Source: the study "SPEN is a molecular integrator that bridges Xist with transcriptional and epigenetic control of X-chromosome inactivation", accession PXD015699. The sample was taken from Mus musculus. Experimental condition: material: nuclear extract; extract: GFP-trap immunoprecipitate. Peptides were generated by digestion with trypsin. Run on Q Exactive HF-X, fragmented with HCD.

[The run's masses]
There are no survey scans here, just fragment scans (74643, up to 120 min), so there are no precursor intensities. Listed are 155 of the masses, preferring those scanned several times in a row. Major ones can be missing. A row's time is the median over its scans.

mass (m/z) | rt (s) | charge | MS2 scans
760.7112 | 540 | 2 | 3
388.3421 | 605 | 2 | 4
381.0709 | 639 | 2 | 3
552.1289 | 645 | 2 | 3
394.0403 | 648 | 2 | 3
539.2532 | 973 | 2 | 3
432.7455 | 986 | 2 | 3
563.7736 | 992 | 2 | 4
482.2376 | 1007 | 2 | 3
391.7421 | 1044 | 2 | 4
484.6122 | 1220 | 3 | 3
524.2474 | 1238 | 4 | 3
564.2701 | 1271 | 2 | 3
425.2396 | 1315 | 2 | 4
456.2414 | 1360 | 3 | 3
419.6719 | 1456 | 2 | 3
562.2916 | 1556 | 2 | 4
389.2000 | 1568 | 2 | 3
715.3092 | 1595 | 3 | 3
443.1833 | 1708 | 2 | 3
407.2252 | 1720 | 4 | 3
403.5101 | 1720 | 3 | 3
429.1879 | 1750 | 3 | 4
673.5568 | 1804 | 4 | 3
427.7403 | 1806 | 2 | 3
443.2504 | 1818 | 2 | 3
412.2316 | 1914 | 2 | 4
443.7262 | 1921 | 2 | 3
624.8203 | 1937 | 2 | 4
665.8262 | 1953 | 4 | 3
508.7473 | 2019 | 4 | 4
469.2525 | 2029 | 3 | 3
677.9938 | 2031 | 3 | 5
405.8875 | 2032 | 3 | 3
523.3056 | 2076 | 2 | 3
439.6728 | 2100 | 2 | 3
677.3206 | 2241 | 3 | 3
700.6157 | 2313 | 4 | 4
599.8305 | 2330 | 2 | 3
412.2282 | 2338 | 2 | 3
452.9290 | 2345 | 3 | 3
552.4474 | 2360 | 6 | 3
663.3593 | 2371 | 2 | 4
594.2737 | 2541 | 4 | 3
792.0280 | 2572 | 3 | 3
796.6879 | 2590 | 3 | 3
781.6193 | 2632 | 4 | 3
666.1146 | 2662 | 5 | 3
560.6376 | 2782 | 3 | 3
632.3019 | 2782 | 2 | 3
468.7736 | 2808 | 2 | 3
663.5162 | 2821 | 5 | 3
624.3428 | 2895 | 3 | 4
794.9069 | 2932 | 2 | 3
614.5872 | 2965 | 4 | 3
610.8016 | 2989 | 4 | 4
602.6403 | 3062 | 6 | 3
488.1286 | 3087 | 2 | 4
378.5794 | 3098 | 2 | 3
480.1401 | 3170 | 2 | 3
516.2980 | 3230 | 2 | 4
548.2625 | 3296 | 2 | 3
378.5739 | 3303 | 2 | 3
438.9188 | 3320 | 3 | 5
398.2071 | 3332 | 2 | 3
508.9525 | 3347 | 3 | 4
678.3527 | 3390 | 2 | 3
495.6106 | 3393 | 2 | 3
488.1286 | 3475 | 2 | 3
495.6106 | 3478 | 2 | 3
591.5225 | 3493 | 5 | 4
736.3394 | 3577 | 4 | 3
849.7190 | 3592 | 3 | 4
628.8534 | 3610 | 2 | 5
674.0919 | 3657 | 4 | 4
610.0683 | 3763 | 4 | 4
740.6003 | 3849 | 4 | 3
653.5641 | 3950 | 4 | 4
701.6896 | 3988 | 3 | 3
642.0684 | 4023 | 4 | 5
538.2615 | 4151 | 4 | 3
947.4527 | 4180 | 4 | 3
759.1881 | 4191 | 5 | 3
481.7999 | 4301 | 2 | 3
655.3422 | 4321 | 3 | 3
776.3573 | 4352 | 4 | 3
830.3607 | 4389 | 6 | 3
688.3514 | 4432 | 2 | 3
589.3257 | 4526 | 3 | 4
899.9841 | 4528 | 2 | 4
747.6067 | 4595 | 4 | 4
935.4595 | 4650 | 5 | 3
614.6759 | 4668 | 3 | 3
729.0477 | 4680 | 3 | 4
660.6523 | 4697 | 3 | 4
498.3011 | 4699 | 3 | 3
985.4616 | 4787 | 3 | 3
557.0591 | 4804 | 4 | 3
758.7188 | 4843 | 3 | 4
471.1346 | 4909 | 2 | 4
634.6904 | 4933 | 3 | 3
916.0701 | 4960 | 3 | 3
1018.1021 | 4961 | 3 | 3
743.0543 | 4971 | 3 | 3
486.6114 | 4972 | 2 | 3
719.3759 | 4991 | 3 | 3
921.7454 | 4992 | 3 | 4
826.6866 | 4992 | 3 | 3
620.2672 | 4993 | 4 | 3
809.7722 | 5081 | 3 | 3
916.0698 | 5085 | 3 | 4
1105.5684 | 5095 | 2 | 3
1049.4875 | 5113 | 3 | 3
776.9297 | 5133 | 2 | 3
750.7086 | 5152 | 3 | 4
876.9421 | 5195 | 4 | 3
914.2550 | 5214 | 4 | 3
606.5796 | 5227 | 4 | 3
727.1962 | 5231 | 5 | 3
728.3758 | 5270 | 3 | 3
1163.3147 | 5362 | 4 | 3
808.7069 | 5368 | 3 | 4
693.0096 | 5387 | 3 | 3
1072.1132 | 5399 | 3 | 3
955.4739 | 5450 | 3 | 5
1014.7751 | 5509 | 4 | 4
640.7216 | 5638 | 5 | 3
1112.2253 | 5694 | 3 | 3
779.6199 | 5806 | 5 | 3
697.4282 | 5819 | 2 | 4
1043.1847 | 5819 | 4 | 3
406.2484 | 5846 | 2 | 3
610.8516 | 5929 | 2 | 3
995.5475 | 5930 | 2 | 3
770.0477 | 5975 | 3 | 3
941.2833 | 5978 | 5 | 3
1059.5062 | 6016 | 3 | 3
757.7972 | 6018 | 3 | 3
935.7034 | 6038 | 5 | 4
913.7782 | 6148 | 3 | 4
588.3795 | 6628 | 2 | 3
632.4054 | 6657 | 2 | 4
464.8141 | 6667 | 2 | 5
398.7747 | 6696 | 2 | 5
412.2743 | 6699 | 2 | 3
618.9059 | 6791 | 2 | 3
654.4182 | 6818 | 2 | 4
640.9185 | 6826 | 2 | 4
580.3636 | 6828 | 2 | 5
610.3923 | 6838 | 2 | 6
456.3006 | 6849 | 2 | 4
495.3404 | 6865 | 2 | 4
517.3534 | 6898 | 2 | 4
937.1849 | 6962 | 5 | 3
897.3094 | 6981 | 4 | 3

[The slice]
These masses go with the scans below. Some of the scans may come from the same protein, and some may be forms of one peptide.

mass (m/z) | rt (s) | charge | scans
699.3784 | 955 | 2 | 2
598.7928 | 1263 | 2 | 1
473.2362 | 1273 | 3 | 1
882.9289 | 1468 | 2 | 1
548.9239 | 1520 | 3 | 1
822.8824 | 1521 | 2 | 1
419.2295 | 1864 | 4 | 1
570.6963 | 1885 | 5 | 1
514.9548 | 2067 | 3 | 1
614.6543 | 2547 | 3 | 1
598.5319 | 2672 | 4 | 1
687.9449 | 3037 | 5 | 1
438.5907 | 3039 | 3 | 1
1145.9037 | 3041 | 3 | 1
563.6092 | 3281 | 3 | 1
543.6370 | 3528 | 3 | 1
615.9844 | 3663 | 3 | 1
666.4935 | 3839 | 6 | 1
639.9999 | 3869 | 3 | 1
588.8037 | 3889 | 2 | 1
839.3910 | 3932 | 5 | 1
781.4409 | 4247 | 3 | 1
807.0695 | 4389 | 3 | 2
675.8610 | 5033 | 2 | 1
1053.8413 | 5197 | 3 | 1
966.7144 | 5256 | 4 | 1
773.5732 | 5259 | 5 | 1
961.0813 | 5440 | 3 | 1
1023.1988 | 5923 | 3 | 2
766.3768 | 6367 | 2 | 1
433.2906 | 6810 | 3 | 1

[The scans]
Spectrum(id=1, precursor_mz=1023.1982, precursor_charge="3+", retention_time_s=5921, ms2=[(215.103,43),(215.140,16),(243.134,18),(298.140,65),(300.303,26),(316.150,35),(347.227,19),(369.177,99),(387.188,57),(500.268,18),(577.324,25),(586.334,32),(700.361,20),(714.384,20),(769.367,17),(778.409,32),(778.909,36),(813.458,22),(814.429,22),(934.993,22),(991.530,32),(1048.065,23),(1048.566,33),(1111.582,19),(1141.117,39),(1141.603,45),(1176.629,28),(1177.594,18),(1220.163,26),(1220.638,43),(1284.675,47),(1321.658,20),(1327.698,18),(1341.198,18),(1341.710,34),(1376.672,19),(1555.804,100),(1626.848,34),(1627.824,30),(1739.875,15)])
What each peak is:
215.103,b2
215.140,IE-CO internal
243.134,IE internal
298.140,b3-H2O
316.150,b3
347.227,y3
369.177,b4-H2O
387.188,b4
500.268,b5
769.367,b8-H2O
778.409,y13 2+
778.909,y13 2+ isotope
934.993,y16 2+
991.530,y17 2+
1048.065,y18 2+
1048.566,y18 2+ isotope
1141.117,y19 2+
1176.629,y20 2+
1220.163,y21 2+
1284.675,y22 2+
1341.198,y23 2+
1341.710,y23 2+ isotope
1555.804,y13
1626.848,y14
Proposed sequence: DVTAIESAWLLELAPHFYQQGTHLSLK
Estimated probability: 0.99
From: Probable ATP-dependent RNA helicase DHX35 (Dhx35, A2ACQ1)

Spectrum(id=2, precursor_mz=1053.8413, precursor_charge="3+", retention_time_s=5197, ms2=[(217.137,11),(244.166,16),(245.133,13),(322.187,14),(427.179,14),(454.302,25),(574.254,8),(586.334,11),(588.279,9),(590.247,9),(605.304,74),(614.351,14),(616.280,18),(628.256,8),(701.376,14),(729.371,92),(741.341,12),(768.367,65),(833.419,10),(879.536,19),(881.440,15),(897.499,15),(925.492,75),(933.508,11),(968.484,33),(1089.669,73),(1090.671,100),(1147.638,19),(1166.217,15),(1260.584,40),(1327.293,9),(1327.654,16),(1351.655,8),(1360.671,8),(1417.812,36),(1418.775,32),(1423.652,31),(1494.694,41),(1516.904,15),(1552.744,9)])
What each peak is:
322.187,y2
427.179,PEAE internal
588.279,y5-NH3
605.304,y5
628.256,PEAESN internal
701.376,a6
729.371,b6
768.367,y6
833.419,b15 2+
897.499,a8
925.492,b8
968.484,y8
1260.584,y10
1351.655,b12
1423.652,y11
1494.694,y12
1552.744,b14
Proposed sequence: RDNMVIPVPEAESNIAYYESIYPGEFR
Estimated probability: 0.99
From: Enhancer of polycomb homolog 1 (Epc1, Q8C9X6)

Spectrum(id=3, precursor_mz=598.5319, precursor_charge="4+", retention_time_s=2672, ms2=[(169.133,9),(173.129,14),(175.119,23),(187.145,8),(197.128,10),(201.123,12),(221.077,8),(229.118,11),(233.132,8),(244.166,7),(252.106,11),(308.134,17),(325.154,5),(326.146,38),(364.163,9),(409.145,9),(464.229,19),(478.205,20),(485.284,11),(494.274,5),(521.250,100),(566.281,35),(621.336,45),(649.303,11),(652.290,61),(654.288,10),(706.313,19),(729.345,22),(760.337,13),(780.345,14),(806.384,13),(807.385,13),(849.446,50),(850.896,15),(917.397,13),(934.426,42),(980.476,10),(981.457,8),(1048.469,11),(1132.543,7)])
What each peak is:
169.133,PV-CO internal
175.119,y1
197.128,PV internal
201.123,ID-CO internal
229.118,ID internal
308.134,b3-H2O
326.146,b3
364.163,PEH internal
464.229,y4
478.205,PEHN internal
521.250,y5
621.336,b6
652.290,y6
706.313,y13 2+
729.345,b13 2+
780.345,y7
806.384,b15 2+
849.446,b8
917.397,y9-NH3
934.426,y9
1048.469,y10
Proposed sequence: TSHPVVIDMPEHNPGQMGGTMR
Estimated probability: 0.99
From: CTP synthase 1 (Ctps1, P70698)

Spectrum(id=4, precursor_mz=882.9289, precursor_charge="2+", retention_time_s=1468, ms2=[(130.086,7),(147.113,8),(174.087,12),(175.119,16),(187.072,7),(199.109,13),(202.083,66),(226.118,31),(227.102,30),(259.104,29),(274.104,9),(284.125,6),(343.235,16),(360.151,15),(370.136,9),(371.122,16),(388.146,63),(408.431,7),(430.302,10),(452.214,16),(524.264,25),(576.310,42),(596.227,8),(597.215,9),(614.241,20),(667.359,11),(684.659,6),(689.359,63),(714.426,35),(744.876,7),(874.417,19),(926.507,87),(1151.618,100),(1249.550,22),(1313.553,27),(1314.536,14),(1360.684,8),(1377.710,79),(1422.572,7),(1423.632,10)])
What each peak is:
130.086,y1-NH3
147.113,y1
174.087,a2
187.072,GE internal
199.109,EP-CO internal
202.083,b2
226.118,PQ internal
227.102,EP internal
259.104,b3
274.104,SGE internal
284.125,GEP internal
343.235,y3
360.151,a4
370.136,b4-H2O
371.122,b4-NH3
388.146,b4
452.214,PEPQ internal
576.310,y10 2+
596.227,b6-H2O
597.215,b6-NH3
614.241,b6
689.359,y12 2+
714.426,y6
744.876,y13-H2O 2+
874.417,precursor-NH3 2+
926.507,y8
1151.618,y10
1360.684,y12-NH3
1377.710,y12
Proposed sequence: NSGEPEPQPDSQRPVK
Estimated probability: 0.99
From: PHD finger protein 3 (Phf3, B2RQG2)

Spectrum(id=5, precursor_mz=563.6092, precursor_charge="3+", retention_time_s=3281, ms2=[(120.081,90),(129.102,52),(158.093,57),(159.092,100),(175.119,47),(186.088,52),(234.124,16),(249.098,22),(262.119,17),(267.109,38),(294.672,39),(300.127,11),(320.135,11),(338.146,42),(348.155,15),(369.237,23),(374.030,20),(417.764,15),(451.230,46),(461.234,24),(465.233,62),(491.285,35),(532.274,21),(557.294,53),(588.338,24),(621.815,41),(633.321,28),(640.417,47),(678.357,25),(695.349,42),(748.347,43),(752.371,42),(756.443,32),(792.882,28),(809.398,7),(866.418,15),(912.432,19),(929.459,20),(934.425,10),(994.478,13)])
What each peak is:
120.081,F immonium
158.093,a2
159.092,W immonium
175.119,y1
186.088,b2
234.124,NF-CO internal
262.119,NF internal
294.672,y4 2+
300.127,b3
348.155,FEA internal
465.233,y7 2+
557.294,y9 2+
588.338,y4
621.815,y10 2+
695.349,y11 2+
752.371,y12 2+
912.432,y7-NH3
929.459,y7
Proposed sequence: NANFEALPEDWRAR
Estimated probability: 0.99
From: Formin-binding protein 4 (Fnbp4, Q6ZQ03)
Looks chimeric with: MGAGMGFGLER (2+, m/z 563.26): y6 678.357, y7 809.398, y8 866.418, y10 994.478

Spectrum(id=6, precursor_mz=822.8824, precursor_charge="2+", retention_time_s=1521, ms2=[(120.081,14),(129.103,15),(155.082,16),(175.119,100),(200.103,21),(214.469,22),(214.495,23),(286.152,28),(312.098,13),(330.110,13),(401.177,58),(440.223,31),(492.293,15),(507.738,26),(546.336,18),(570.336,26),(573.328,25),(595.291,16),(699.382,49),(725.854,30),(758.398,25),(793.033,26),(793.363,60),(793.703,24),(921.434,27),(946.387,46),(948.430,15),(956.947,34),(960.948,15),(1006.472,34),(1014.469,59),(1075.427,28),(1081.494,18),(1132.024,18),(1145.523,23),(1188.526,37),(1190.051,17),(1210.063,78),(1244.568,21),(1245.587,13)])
What each peak is:
175.119,y1
286.152,b2
401.177,b3
440.223,y4-NH3
570.336,y5
699.382,y6
946.387,b8
1075.427,b9
1188.526,b10
1244.568,y11
Proposed sequence: REDQTNSDELPGQR
Estimated probability: 0.90
From: Surfeit locus protein 2 (Surf2, P09926)

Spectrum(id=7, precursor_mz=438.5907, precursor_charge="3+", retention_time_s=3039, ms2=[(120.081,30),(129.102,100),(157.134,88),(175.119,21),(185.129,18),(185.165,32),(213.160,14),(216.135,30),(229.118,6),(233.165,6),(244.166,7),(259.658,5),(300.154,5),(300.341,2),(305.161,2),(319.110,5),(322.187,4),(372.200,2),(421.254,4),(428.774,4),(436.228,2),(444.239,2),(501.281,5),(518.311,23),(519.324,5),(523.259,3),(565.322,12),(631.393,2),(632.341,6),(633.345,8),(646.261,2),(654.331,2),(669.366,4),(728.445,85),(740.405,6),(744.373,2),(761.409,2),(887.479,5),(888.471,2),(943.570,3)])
What each peak is:
120.081,F immonium
157.134,a2
175.119,y1
185.129,b2
216.135,SK internal
229.118,LD internal
259.658,y4 2+
300.154,b3
305.161,y2-NH3
322.187,y2
421.254,y3
428.774,y7 2+
501.281,y4-NH3
518.311,y4
565.322,y10 2+
631.393,y5
728.445,y6
943.570,y8
Proposed sequence: ALDASKPLPVFR
Estimated probability: 0.99
From: Enhancer of polycomb homolog 1 (Epc1, Q8C9X6)

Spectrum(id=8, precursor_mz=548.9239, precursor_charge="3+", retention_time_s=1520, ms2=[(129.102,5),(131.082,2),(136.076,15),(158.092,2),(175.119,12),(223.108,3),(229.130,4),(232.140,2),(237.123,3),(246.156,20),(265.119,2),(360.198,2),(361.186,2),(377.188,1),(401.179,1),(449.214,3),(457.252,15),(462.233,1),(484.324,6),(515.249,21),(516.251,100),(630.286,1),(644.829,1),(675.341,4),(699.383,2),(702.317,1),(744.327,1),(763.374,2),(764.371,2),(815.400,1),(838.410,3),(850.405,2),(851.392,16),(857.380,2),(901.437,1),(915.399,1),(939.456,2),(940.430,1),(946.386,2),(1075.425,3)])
Same neutral mass as scan 6, at another charge and at about the same time. Recurring here: scan 6's b3, b8, b9, y1 and y6.
What each peak is:
158.092,y1-NH3
175.119,y1
229.130,y4 2+
265.119,b4 2+
360.198,y3
401.179,b3
457.252,y4
630.286,b5
699.383,y6
744.327,b6
901.437,y8
946.386,b8
1075.425,b9
Proposed sequence: REDQTNSDELPGQR
Estimated probability: 0.99
From: Surfeit locus protein 2 (Surf2, P09926)

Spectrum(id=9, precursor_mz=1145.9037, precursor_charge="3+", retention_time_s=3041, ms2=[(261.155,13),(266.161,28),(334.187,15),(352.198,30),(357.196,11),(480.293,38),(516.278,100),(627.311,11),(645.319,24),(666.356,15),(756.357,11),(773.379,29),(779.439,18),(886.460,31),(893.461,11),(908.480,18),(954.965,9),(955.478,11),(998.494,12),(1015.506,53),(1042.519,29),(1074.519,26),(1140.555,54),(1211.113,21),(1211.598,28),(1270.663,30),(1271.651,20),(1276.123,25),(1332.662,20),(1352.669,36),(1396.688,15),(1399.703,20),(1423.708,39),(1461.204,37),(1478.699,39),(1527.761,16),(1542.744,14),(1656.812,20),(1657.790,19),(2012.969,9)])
What each peak is:
261.155,y2
266.161,HK internal
334.187,b3-H2O
352.198,b3
357.196,PMK internal
480.293,b4
516.278,y5
627.311,y6-H2O
645.319,y6
666.356,b6
756.357,y7-NH3
773.379,y7
779.439,b7
886.460,y8
908.480,b8
954.965,b17 2+
1015.506,y9
1042.519,y19 2+
1074.519,b19-H2O 2+
1211.113,b22 2+
1270.663,y12
1352.669,b12
1399.703,y13
1423.708,b13
1478.699,y27 2+
1527.761,y14
1542.744,y28 2+
1656.812,y15
Proposed sequence: ITHKGEIEIESDAPMKEQEAAIEIQEPSANK
Estimated probability: 0.99
From: PHD finger protein 3 (Phf3, B2RQG2)

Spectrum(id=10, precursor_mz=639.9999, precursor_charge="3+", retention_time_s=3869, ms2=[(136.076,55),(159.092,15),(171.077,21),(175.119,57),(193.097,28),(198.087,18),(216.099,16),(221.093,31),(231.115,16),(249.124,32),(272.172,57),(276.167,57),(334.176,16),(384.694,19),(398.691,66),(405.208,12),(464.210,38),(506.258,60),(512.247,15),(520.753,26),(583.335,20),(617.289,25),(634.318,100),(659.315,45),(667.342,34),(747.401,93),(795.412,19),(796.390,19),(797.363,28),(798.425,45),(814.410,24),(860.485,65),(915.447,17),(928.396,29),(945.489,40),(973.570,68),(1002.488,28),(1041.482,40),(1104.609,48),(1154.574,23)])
What each peak is:
175.119,y1
198.087,b2-H2O
216.099,b2
276.167,y2
398.691,b7-H2O 2+
405.208,y3
464.210,b8-H2O 2+
506.258,y4
512.247,b5-H2O
520.753,b9-H2O 2+
617.289,y5-NH3
634.318,y5
659.315,b6-H2O
747.401,y6
795.412,y13 2+
797.363,b7-NH3
860.485,y7
928.396,b8-NH3
973.570,y8
1041.482,b9-NH3
1104.609,y9
1154.574,b10-NH3
Proposed sequence: QSISNFHMLLLQTETR
Estimated probability: 0.99
From: Formin-binding protein 4 (Fnbp4, Q6ZQ03)

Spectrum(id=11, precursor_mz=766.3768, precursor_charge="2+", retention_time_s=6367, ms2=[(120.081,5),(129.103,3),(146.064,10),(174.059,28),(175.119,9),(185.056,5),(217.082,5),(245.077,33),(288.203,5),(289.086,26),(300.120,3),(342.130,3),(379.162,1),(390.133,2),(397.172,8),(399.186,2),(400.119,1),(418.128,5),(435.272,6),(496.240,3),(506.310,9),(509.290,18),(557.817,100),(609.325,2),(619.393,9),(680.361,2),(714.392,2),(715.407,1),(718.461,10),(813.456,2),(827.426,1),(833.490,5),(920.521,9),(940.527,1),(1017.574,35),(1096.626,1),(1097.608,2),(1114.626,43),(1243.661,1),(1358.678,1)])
What each peak is:
120.081,F immonium
146.064,a1
174.059,b1
175.119,y1
217.082,DE-CO internal
245.077,DE internal
288.203,y2
289.086,b2
300.120,PSD internal
342.130,DEP internal
390.133,a3
397.172,PPSD internal
399.186,PSDV internal
400.119,b3-H2O
418.128,b3
435.272,y3
496.240,PPSDV internal
506.310,y4
509.290,y9 2+
557.817,y10 2+
609.325,PPSDVL internal
619.393,y5
718.461,y6
833.490,y7
920.521,y8
1017.574,y9
1096.626,y10-H2O
1097.608,y10-NH3
1114.626,y10
1243.661,y11
Proposed sequence: [Acetyl]-MDEPPSDVLAFLR
Estimated probability: 0.99
From: Surfeit locus protein 2 (Surf2, P09926)

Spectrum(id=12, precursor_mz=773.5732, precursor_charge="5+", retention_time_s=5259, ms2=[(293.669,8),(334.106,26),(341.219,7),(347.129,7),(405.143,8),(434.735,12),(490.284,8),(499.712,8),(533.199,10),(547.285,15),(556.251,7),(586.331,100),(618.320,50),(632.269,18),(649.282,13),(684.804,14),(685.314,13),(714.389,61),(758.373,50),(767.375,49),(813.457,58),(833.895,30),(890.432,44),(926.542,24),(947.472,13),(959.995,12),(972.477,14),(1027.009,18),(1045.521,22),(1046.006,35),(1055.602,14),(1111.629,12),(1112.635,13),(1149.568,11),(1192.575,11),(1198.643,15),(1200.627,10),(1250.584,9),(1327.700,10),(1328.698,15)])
What each peak is:
341.219,NIL internal
499.712,b9 2+
556.251,b10 2+
649.282,b12 2+
684.804,b13 2+
833.895,y14 2+
890.432,y15 2+
1045.521,y18-H2O 2+
1046.006,y18-NH3 2+
1250.584,y10
Proposed sequence: KHSDNEAESLADALSSTTNILTSDLFEEEKQESPK
Estimated probability: 0.60
From: PHD finger protein 3 (Phf3, B2RQG2), if the peptide is right

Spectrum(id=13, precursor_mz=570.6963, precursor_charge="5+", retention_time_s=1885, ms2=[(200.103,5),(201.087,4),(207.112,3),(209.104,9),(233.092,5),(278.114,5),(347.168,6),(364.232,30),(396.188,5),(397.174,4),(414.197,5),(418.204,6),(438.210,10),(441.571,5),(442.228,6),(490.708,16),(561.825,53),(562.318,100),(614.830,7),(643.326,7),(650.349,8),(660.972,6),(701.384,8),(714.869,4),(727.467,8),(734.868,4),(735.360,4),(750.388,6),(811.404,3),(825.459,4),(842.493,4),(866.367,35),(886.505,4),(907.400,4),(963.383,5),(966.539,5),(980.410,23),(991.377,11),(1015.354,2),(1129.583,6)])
What each peak is:
209.104,b2
438.210,b5
614.830,y12 2+
650.349,y13 2+
701.384,y6
714.869,y14 2+
750.388,y15 2+
811.404,b16 2+
886.505,y8
1129.583,y11
Proposed sequence: HAASAPPHNKEPLAEAVGGEGKLPSQEK
Estimated probability: 0.90
From: PHD finger protein 3 (Phf3, B2RQG2)

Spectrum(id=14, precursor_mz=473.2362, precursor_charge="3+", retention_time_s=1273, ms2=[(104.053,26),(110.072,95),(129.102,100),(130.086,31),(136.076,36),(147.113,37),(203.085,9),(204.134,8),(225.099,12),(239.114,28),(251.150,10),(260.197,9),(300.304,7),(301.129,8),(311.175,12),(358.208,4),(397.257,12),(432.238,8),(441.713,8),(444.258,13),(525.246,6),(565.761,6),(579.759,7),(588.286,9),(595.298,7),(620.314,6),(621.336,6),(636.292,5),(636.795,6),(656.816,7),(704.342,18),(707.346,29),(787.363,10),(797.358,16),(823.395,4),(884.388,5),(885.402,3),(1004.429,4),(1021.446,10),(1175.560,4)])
What each peak is:
110.072,H immonium
129.102,y1-H2O
130.086,y1-NH3
136.076,Y immonium
147.113,y1
225.099,SH internal
251.150,HL internal
260.197,y2
311.175,y5 2+
397.257,y3
432.238,b3
579.759,b9 2+
595.298,b4
621.336,y5
636.292,b10 2+
636.795,b10 2+ isotope
797.358,b6
823.395,y7
884.388,b7
1004.429,b8-NH3
1021.446,b8
Proposed sequence: QRFYSDSHHLK
Estimated probability: 0.99
From: PHD finger protein 3 (Phf3, B2RQG2)

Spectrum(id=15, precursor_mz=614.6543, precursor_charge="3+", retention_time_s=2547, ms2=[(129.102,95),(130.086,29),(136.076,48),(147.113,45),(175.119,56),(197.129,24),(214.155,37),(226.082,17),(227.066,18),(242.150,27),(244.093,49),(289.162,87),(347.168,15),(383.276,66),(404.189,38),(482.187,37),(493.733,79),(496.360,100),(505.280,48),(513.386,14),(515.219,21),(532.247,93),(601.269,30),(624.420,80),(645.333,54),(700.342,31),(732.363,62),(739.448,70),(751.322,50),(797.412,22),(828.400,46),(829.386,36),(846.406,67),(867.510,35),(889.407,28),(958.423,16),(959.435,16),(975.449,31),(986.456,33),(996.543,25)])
What each peak is:
175.119,y1
214.155,LQ-CO internal
242.150,LQ internal
244.093,QD internal
289.162,y2
383.276,b3
404.189,y3
496.360,b4
515.219,y4-NH3
532.247,y4
624.420,b5
645.333,y5
732.363,y6
739.448,b6
828.400,y7-H2O
829.386,y7-NH3
846.406,y7
867.510,b7
958.423,y8-NH3
975.449,y8
996.543,b8
Proposed sequence: RLLLQDQENSLQDNR
Estimated probability: 0.99
From: PHD finger protein 3 (Phf3, B2RQG2)

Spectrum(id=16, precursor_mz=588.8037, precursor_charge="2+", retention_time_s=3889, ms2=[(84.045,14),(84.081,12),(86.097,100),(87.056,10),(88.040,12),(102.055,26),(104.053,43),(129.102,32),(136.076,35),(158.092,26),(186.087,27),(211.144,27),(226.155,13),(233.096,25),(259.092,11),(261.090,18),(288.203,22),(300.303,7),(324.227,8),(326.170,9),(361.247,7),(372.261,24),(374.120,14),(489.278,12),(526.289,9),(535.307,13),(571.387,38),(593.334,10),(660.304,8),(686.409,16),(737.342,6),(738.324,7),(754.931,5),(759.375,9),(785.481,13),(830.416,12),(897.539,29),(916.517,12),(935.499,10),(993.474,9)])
What each peak is:
84.045,E-H2O immonium
84.081,K-NH3 immonium
86.097,L/I immonium
88.040,D immonium
102.055,a1
104.053,M immonium
129.102,y1-H2O
211.144,PL internal
233.096,a2
261.090,b2
324.227,PLL internal
326.170,DPL internal
361.247,y3
374.120,b3-H2O
571.387,y5
686.409,y6
785.481,y7
916.517,y8
Proposed sequence: EMMVDPLLTK
Estimated probability: 0.99
From: Probable ATP-dependent RNA helicase DHX35 (Dhx35, A2ACQ1)

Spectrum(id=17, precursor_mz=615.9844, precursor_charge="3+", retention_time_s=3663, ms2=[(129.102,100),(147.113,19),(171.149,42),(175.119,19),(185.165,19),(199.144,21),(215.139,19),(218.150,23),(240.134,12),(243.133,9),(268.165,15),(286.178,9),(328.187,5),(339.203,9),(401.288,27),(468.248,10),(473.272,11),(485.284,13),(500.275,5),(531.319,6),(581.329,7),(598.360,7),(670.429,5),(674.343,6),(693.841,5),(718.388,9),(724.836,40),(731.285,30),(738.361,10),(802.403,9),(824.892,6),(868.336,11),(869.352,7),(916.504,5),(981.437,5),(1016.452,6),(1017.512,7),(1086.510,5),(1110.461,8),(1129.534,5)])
What each peak is:
129.102,y1-H2O
147.113,y1
215.139,a2
218.150,y2
243.133,b2
500.275,b4
738.361,y12 2+
802.403,y13 2+
1086.510,y9
Proposed sequence: IEKELFSFFRDTDAK
Estimated probability: 0.90
From: PHD finger protein 3 (Phf3, B2RQG2)

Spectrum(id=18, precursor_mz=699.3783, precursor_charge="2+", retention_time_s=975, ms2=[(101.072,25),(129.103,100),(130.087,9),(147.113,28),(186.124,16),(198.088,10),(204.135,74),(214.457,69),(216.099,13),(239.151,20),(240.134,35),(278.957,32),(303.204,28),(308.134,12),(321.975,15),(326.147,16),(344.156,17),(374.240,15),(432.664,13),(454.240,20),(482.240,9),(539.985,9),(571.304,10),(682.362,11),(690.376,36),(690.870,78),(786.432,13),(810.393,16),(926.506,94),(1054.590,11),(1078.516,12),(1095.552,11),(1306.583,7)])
What each peak is:
101.072,a1
129.103,y1-H2O
130.087,y1-NH3
147.113,y1
186.124,y2-H2O
198.088,b2-H2O
204.135,y2
216.099,b2
303.204,y3
326.147,b3-H2O
344.156,b3
374.240,y4
454.240,b4-H2O
482.240,PQQQ internal
690.376,precursor-H2O 2+
690.870,precursor-NH3 2+
926.506,y9
1054.590,y10
1078.516,b10-NH3
1095.552,b10
Proposed sequence: QSQKPQQQAAVGK
Estimated probability: 0.99
From: PHD finger protein 3 (Phf3, B2RQG2)

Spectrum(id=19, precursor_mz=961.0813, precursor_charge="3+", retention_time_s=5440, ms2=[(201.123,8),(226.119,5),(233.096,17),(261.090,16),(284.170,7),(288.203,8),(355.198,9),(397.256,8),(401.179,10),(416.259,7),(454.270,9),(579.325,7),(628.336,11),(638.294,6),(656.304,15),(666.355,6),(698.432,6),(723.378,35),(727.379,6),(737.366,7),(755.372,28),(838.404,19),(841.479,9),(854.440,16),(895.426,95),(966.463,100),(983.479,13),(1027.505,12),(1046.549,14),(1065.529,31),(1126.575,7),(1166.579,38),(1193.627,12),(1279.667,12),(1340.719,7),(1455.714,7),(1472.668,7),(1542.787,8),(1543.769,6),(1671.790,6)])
What each peak is:
233.096,a2
261.090,b2
284.170,y2
397.256,y3
698.432,y6
1046.549,y9
1193.627,y10
1340.719,y11
1455.714,y12
1542.787,y13
1671.790,y14
Proposed sequence: MESCTEEAAEEESDFFNSFTTVLHK
Estimated probability: 0.90
From: PHD finger protein 3 (Phf3, B2RQG2)

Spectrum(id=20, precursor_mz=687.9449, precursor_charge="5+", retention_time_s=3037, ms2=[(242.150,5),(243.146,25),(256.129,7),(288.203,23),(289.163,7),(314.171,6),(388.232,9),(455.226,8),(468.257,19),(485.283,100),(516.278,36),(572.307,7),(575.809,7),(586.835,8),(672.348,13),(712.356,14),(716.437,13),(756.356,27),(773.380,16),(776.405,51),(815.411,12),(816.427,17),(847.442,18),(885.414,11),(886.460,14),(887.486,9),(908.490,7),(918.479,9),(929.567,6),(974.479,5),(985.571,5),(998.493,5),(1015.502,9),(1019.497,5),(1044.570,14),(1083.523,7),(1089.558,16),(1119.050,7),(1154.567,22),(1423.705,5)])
Same neutral mass as scan 9, at another charge and at about the same time. Recurring here: scan 9's b8, b13, y5, y7, y8 and y9.
What each peak is:
243.146,y2-H2O
256.129,PSA internal
314.171,AIE internal
516.278,y5
575.809,b10 2+
712.356,b13 2+
756.356,y7-NH3
773.380,y7
886.460,y8
908.490,b8
998.493,y9-NH3
1015.502,y9
1083.523,b19 2+
1119.050,b20 2+
1154.567,b21 2+
1423.705,b13
Proposed sequence: ITHKGEIEIESDAPMKEQEAAIEIQEPSANK
Estimated probability: 0.90
From: PHD finger protein 3 (Phf3, B2RQG2)

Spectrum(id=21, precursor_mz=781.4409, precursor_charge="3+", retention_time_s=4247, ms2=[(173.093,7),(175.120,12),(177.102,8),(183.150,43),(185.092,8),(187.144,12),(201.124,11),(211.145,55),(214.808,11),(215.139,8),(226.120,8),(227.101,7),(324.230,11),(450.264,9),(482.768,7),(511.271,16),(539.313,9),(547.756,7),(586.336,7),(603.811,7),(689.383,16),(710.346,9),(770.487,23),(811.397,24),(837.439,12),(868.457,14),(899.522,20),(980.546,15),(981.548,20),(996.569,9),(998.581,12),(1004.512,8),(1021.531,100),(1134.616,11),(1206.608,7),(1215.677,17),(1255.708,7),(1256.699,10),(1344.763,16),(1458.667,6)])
What each peak is:
183.150,IP-CO internal
187.144,IT-CO internal
211.145,IP internal
215.139,IT internal
226.120,b2
324.230,IPI internal
511.271,y9 2+
539.313,b10-H2O 2+
710.346,y6
811.397,y7
868.457,b8-NH3
980.546,b9-H2O
981.548,b9-NH3
998.581,b9
1004.512,y9-NH3
1021.531,y9
1134.616,y10
1344.763,y12
Proposed sequence: QPVKPTYAIPIIPITNSSQFK
Estimated probability: 0.90
From: Enhancer of polycomb homolog 1 (Epc1, Q8C9X6)

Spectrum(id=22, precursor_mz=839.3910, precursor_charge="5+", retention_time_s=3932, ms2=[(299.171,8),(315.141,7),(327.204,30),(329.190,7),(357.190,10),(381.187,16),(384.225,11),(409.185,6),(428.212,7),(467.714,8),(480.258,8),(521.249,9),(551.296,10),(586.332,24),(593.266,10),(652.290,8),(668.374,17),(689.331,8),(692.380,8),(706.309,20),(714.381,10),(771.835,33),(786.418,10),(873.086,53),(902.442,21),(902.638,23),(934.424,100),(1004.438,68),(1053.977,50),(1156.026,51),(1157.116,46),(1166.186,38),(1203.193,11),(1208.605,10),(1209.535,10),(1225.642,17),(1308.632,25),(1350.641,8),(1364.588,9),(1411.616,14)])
Compared with scan 3, this peptide measures about 1801.82 Da heavier. Recurring here: that scan's y5, y6, y9 and y13 2+.
What each peak is:
327.204,b3
357.190,LGW internal
384.225,b4
467.714,y9 2+
521.249,y5
551.296,PKTSH internal
593.266,y11 2+
652.290,y6
689.331,y19 3+
706.309,y13 2+
771.835,y14 2+
934.424,y9
1308.632,y24 2+
1411.616,y13
Proposed sequence: NVLGWQDANSTEFDPKTSHPVVIDMPEHNPGQMGGTMR
Estimated probability: 0.90
From: CTP synthase 1 (Ctps1, P70698)

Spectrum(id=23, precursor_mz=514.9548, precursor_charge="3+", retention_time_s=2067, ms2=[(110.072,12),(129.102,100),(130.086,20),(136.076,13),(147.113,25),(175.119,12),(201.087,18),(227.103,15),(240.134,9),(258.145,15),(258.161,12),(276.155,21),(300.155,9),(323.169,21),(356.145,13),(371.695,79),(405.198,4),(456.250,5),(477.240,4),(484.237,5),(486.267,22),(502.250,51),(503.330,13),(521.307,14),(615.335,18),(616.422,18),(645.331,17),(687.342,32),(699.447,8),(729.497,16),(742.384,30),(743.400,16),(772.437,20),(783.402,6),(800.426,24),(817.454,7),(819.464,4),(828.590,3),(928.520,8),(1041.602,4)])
What each peak is:
129.102,y1-H2O
130.086,y1-NH3
147.113,y1
258.145,y2-H2O
276.155,y2
356.145,PEE internal
405.198,y3
456.250,b8-NH3 2+
484.237,y4-H2O
486.267,b4
502.250,y4
521.307,b9 2+
615.335,y5
687.342,b6
783.402,b7-NH3
800.426,b7
928.520,b8
1041.602,b9
Proposed sequence: RLTDSNLKIPEEK
Estimated probability: 0.99
From: PHD finger protein 3 (Phf3, B2RQG2)

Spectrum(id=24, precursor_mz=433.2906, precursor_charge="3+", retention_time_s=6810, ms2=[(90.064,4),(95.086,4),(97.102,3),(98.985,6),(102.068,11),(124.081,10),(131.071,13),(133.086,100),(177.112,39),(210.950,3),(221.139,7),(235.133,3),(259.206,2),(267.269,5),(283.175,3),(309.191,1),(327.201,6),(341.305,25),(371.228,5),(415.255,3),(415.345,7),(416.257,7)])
What each peak is: none
Proposed sequence: no reliable match

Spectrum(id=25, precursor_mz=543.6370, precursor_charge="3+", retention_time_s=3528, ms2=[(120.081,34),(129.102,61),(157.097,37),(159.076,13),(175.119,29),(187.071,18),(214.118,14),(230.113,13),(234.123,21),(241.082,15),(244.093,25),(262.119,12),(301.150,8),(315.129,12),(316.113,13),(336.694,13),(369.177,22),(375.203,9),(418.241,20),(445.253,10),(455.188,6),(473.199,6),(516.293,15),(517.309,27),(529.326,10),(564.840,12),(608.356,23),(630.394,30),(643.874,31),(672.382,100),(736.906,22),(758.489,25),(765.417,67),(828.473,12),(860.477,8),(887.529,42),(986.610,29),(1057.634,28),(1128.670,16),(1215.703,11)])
What each peak is:
129.102,a2
157.097,b2
159.076,AS internal
175.119,y1
187.071,GE internal
214.118,b3
230.113,ASA internal
244.093,GGE internal
301.150,ASAA internal
315.129,GGEA internal
418.241,y4
517.309,y5
529.326,y10 2+
564.840,y11 2+
608.356,y12 2+
630.394,y6
643.874,y13 2+
736.906,y15 2+
758.489,y7
765.417,y16 2+
887.529,y8
1057.634,y10
1128.670,y11
1215.703,y12
Proposed sequence: VGGEASAAVEKLVSGVR
Estimated probability: 0.99
From: CDKN2AIP N-terminal-like protein (Cdkn2aipnl, Q9D211)

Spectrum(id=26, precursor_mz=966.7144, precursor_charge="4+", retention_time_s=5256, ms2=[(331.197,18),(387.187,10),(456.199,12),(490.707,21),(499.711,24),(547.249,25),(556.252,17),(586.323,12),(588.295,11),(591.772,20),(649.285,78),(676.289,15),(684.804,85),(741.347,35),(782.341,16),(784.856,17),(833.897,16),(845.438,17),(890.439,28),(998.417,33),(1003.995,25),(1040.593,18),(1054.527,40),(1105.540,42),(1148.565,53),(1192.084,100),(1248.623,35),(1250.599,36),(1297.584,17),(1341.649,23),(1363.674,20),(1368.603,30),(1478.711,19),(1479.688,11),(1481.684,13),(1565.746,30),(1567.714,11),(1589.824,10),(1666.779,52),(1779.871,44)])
What each peak is:
331.197,y3
387.187,EEK internal
456.199,b8 2+
490.707,b9-H2O 2+
499.711,b9 2+
547.249,b10-H2O 2+
556.252,b10 2+
588.295,y5
591.772,b11 2+
649.285,b12 2+
676.289,b13-NH3 2+
684.804,b13 2+
741.347,b14 2+
782.341,b7
784.856,b15 2+
833.897,y14 2+
845.438,y7
890.439,y15 2+
998.417,b9
1003.995,y17 2+
1054.527,y18 2+
1148.565,y20 2+
1192.084,y21 2+
1248.623,y22 2+
1250.599,y10
1297.584,b12
1341.649,y24 2+
1363.674,y11
1368.603,b13
1478.711,y12
1481.684,b14
1565.746,y13
1666.779,y14
1779.871,y15
Proposed sequence: KHSDNEAESLADALSSTTNILTSDLFEEEKQESPK
Estimated probability: 0.99
From: PHD finger protein 3 (Phf3, B2RQG2)

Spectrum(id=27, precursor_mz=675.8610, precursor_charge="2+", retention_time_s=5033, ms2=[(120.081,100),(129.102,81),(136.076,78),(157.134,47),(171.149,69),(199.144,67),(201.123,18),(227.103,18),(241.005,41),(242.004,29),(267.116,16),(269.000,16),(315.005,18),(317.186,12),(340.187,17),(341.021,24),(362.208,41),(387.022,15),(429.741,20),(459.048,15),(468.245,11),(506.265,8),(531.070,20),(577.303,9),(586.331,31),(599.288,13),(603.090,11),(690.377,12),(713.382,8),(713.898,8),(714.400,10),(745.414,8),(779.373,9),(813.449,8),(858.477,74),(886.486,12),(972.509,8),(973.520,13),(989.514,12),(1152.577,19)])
What each peak is:
129.102,y1-H2O
136.076,Y immonium
171.149,a2
199.144,b2
362.208,b3
429.741,y8 2+
468.245,PALAD internal
506.265,y4
577.303,y5
599.288,PALADM internal
858.477,y8
989.514,y9
1152.577,y10
Proposed sequence: VVYMPALADMLK
Estimated probability: 0.99
From: F-box and leucine-rich repeat protein 18 (Fbxl18, E9PYR1)

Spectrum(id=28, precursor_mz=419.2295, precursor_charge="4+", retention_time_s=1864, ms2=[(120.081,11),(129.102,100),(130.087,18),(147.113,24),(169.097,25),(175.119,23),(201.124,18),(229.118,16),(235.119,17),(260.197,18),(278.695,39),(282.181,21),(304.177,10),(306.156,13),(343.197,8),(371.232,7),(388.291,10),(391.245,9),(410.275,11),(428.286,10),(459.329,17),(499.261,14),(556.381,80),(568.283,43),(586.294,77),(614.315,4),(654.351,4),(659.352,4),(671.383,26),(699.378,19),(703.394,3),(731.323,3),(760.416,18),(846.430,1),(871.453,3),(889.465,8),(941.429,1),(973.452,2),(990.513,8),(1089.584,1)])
What each peak is:
129.102,y1-H2O
130.087,y1-NH3
147.113,y1
201.124,a2
229.118,b2
260.197,y2
343.197,y6-H2O 2+
371.232,y3-H2O
659.352,y12 2+
703.394,y6
760.416,y7
871.453,y8-H2O
889.465,y8
990.513,y9
1089.584,y10
Proposed sequence: IDKVEVTEGDAKEIK
Estimated probability: 0.99
From: PHD finger protein 3 (Phf3, B2RQG2)
Looks chimeric with: ERGGVSLPALKK (3+, m/z 418.92): y3 388.291, y4 459.329, b5 499.261, y5 556.381, b6 586.294, b7 699.378

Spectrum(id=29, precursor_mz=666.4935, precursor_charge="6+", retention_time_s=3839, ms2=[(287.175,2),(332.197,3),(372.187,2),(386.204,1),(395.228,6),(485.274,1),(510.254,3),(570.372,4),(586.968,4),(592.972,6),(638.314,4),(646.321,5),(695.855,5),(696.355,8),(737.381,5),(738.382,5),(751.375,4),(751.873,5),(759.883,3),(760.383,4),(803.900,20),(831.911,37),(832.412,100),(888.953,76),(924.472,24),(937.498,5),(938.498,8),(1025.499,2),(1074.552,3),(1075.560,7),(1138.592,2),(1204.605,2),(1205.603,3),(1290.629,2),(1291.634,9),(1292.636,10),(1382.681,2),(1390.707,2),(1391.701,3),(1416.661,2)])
What each peak is:
646.321,y11 2+
695.855,y12 2+
696.355,y12 2+ isotope
751.375,y13-NH3 2+
751.873,b14 2+
759.883,y13 2+
760.383,y13 2+ isotope
1291.634,y11
1292.636,y11 isotope
1390.707,y12
1391.701,y12 isotope
Proposed sequence: CSNPLDTSVKEKISMFCHVEPEQVICVHDVSSIYR selected as M+1
Estimated probability: 0.60
From: CTP synthase 1 (Ctps1, P70698), if the peptide is right

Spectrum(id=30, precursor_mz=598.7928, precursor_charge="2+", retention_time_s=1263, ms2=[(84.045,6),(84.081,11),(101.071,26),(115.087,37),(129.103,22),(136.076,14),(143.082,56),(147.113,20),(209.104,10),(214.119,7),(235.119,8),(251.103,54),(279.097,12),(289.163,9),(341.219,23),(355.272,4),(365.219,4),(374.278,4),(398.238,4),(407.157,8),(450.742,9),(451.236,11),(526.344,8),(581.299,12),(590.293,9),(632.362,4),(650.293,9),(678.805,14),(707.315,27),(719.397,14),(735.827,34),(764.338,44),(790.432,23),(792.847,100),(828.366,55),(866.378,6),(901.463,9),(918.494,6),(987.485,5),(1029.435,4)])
What each peak is:
84.045,E-H2O immonium
84.081,K-NH3 immonium
101.071,Q immonium
129.103,y1-H2O
136.076,Y immonium
147.113,y1
251.103,a2
279.097,b2
374.278,y3
407.157,b3
450.742,y8-H2O 2+
451.236,y8-NH3 2+
632.362,y5
719.397,y6
790.432,y7
901.463,y8-NH3
918.494,y8
Proposed sequence: DYQASEEKVK
Estimated probability: 0.99
From: F-box and leucine-rich repeat protein 18 (Fbxl18, E9PYR1)

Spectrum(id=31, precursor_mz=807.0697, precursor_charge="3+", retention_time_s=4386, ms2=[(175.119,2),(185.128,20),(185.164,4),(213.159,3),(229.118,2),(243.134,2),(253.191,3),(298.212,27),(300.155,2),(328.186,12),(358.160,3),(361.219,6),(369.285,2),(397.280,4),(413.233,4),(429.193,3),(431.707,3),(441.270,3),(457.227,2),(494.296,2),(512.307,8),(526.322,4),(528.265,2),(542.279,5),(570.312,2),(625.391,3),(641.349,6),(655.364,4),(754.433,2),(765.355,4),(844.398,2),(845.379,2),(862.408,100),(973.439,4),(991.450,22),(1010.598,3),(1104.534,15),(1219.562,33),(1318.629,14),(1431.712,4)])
What each peak is:
175.119,y1
1010.598,y10
Proposed sequence: NSGEETSSVGSSSISPGPLASLSLR
Estimated probability: 0.60
From: PHD finger protein 3 (Phf3, B2RQG2), if the peptide is right

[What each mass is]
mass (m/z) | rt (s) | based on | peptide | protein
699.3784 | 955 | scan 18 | QSQKPQQQAAVGK | Phf3
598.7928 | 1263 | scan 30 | DYQASEEKVK | Fbxl18
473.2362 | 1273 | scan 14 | QRFYSDSHHLK | Phf3
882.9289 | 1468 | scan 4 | NSGEPEPQPDSQRPVK | Phf3
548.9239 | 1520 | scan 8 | REDQTNSDELPGQR | Surf2
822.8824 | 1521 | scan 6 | REDQTNSDELPGQR | Surf2
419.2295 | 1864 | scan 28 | IDKVEVTEGDAKEIK | Phf3
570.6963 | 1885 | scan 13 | HAASAPPHNKEPLAEAVGGEGKLPSQEK | Phf3
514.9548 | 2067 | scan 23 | RLTDSNLKIPEEK | Phf3
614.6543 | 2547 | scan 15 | RLLLQDQENSLQDNR | Phf3
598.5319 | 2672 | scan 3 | TSHPVVIDMPEHNPGQMGGTMR | Ctps1
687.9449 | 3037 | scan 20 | ITHKGEIEIESDAPMKEQEAAIEIQEPSANK | Phf3
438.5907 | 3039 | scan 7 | ALDASKPLPVFR | Epc1
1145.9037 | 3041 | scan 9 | ITHKGEIEIESDAPMKEQEAAIEIQEPSANK | Phf3
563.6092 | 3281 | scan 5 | NANFEALPEDWRAR | Fnbp4
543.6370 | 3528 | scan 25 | VGGEASAAVEKLVSGVR | Cdkn2aipnl
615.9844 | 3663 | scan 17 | IEKELFSFFRDTDAK | Phf3
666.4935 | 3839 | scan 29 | CSNPLDTSVKEKISMFCHVEPEQVICVHDVSSIYR selected as M+1 (uncertain) | Ctps1, if the peptide is right
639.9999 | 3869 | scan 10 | QSISNFHMLLLQTETR | Fnbp4
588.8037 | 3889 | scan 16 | EMMVDPLLTK | Dhx35
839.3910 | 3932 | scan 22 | NVLGWQDANSTEFDPKTSHPVVIDMPEHNPGQMGGTMR | Ctps1
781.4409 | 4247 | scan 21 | QPVKPTYAIPIIPITNSSQFK | Epc1
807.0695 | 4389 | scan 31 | NSGEETSSVGSSSISPGPLASLSLR (uncertain) | Phf3, if the peptide is right
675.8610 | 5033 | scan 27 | VVYMPALADMLK | Fbxl18
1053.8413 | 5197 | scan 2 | RDNMVIPVPEAESNIAYYESIYPGEFR | Epc1
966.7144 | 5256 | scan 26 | KHSDNEAESLADALSSTTNILTSDLFEEEKQESPK | Phf3
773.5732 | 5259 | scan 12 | KHSDNEAESLADALSSTTNILTSDLFEEEKQESPK (uncertain) | Phf3, if the peptide is right
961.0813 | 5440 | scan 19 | MESCTEEAAEEESDFFNSFTTVLHK | Phf3
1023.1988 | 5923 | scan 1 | DVTAIESAWLLELAPHFYQQGTHLSLK | Dhx35
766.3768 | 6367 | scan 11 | [Acetyl]-MDEPPSDVLAFLR | Surf2
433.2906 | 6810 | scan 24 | no label | -

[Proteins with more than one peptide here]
- Scans 1 and 16: 2 peptides of Probable ATP-dependent RNA helicase DHX35 (Dhx35, A2ACQ1). These scans cover residues 160-169 and 668-694 of its 703 residues.
- Scans 2, 7 and 21: 3 peptides of Enhancer of polycomb homolog 1 (Epc1, Q8C9X6). These scans cover residues 10-21, 69-95 and 291-311 of its 813 residues.
- Scans 3 and 22: 2 peptides of CTP synthase 1 (Ctps1, P70698). These scans cover residues 412-449 of its 591 residues. Scan 29 may belong here too.
- Scans 4, 9, 13, 14, 15, 17, 18, 19, 20, 23, 26 and 28: 11 peptides of PHD finger protein 3 (Phf3, B2RQG2). These scans cover residues 509-524, 604-616, 921-933, 941-955, 1032-1062, 1125-1159, 1362-1386, 1488-1502, 1573-1587, 1663-1690 and 1905-1915 of its 2025 residues. Scans 12 and 31 may belong here too.
- Scans 5 and 10: 2 peptides of Formin-binding protein 4 (Fnbp4, Q6ZQ03). These scans cover residues 557-572 and 1008-1021 of its 1031 residues.
- Scans 6, 8 and 11: 2 peptides of Surfeit locus protein 2 (Surf2, P09926). These scans cover residues 1-13 and 135-148 of its 257 residues.
- Scans 27 and 30: 2 peptides of F-box and leucine-rich repeat protein 18 (Fbxl18, E9PYR1). These scans cover residues 130-139 and 627-638 of its 771 residues.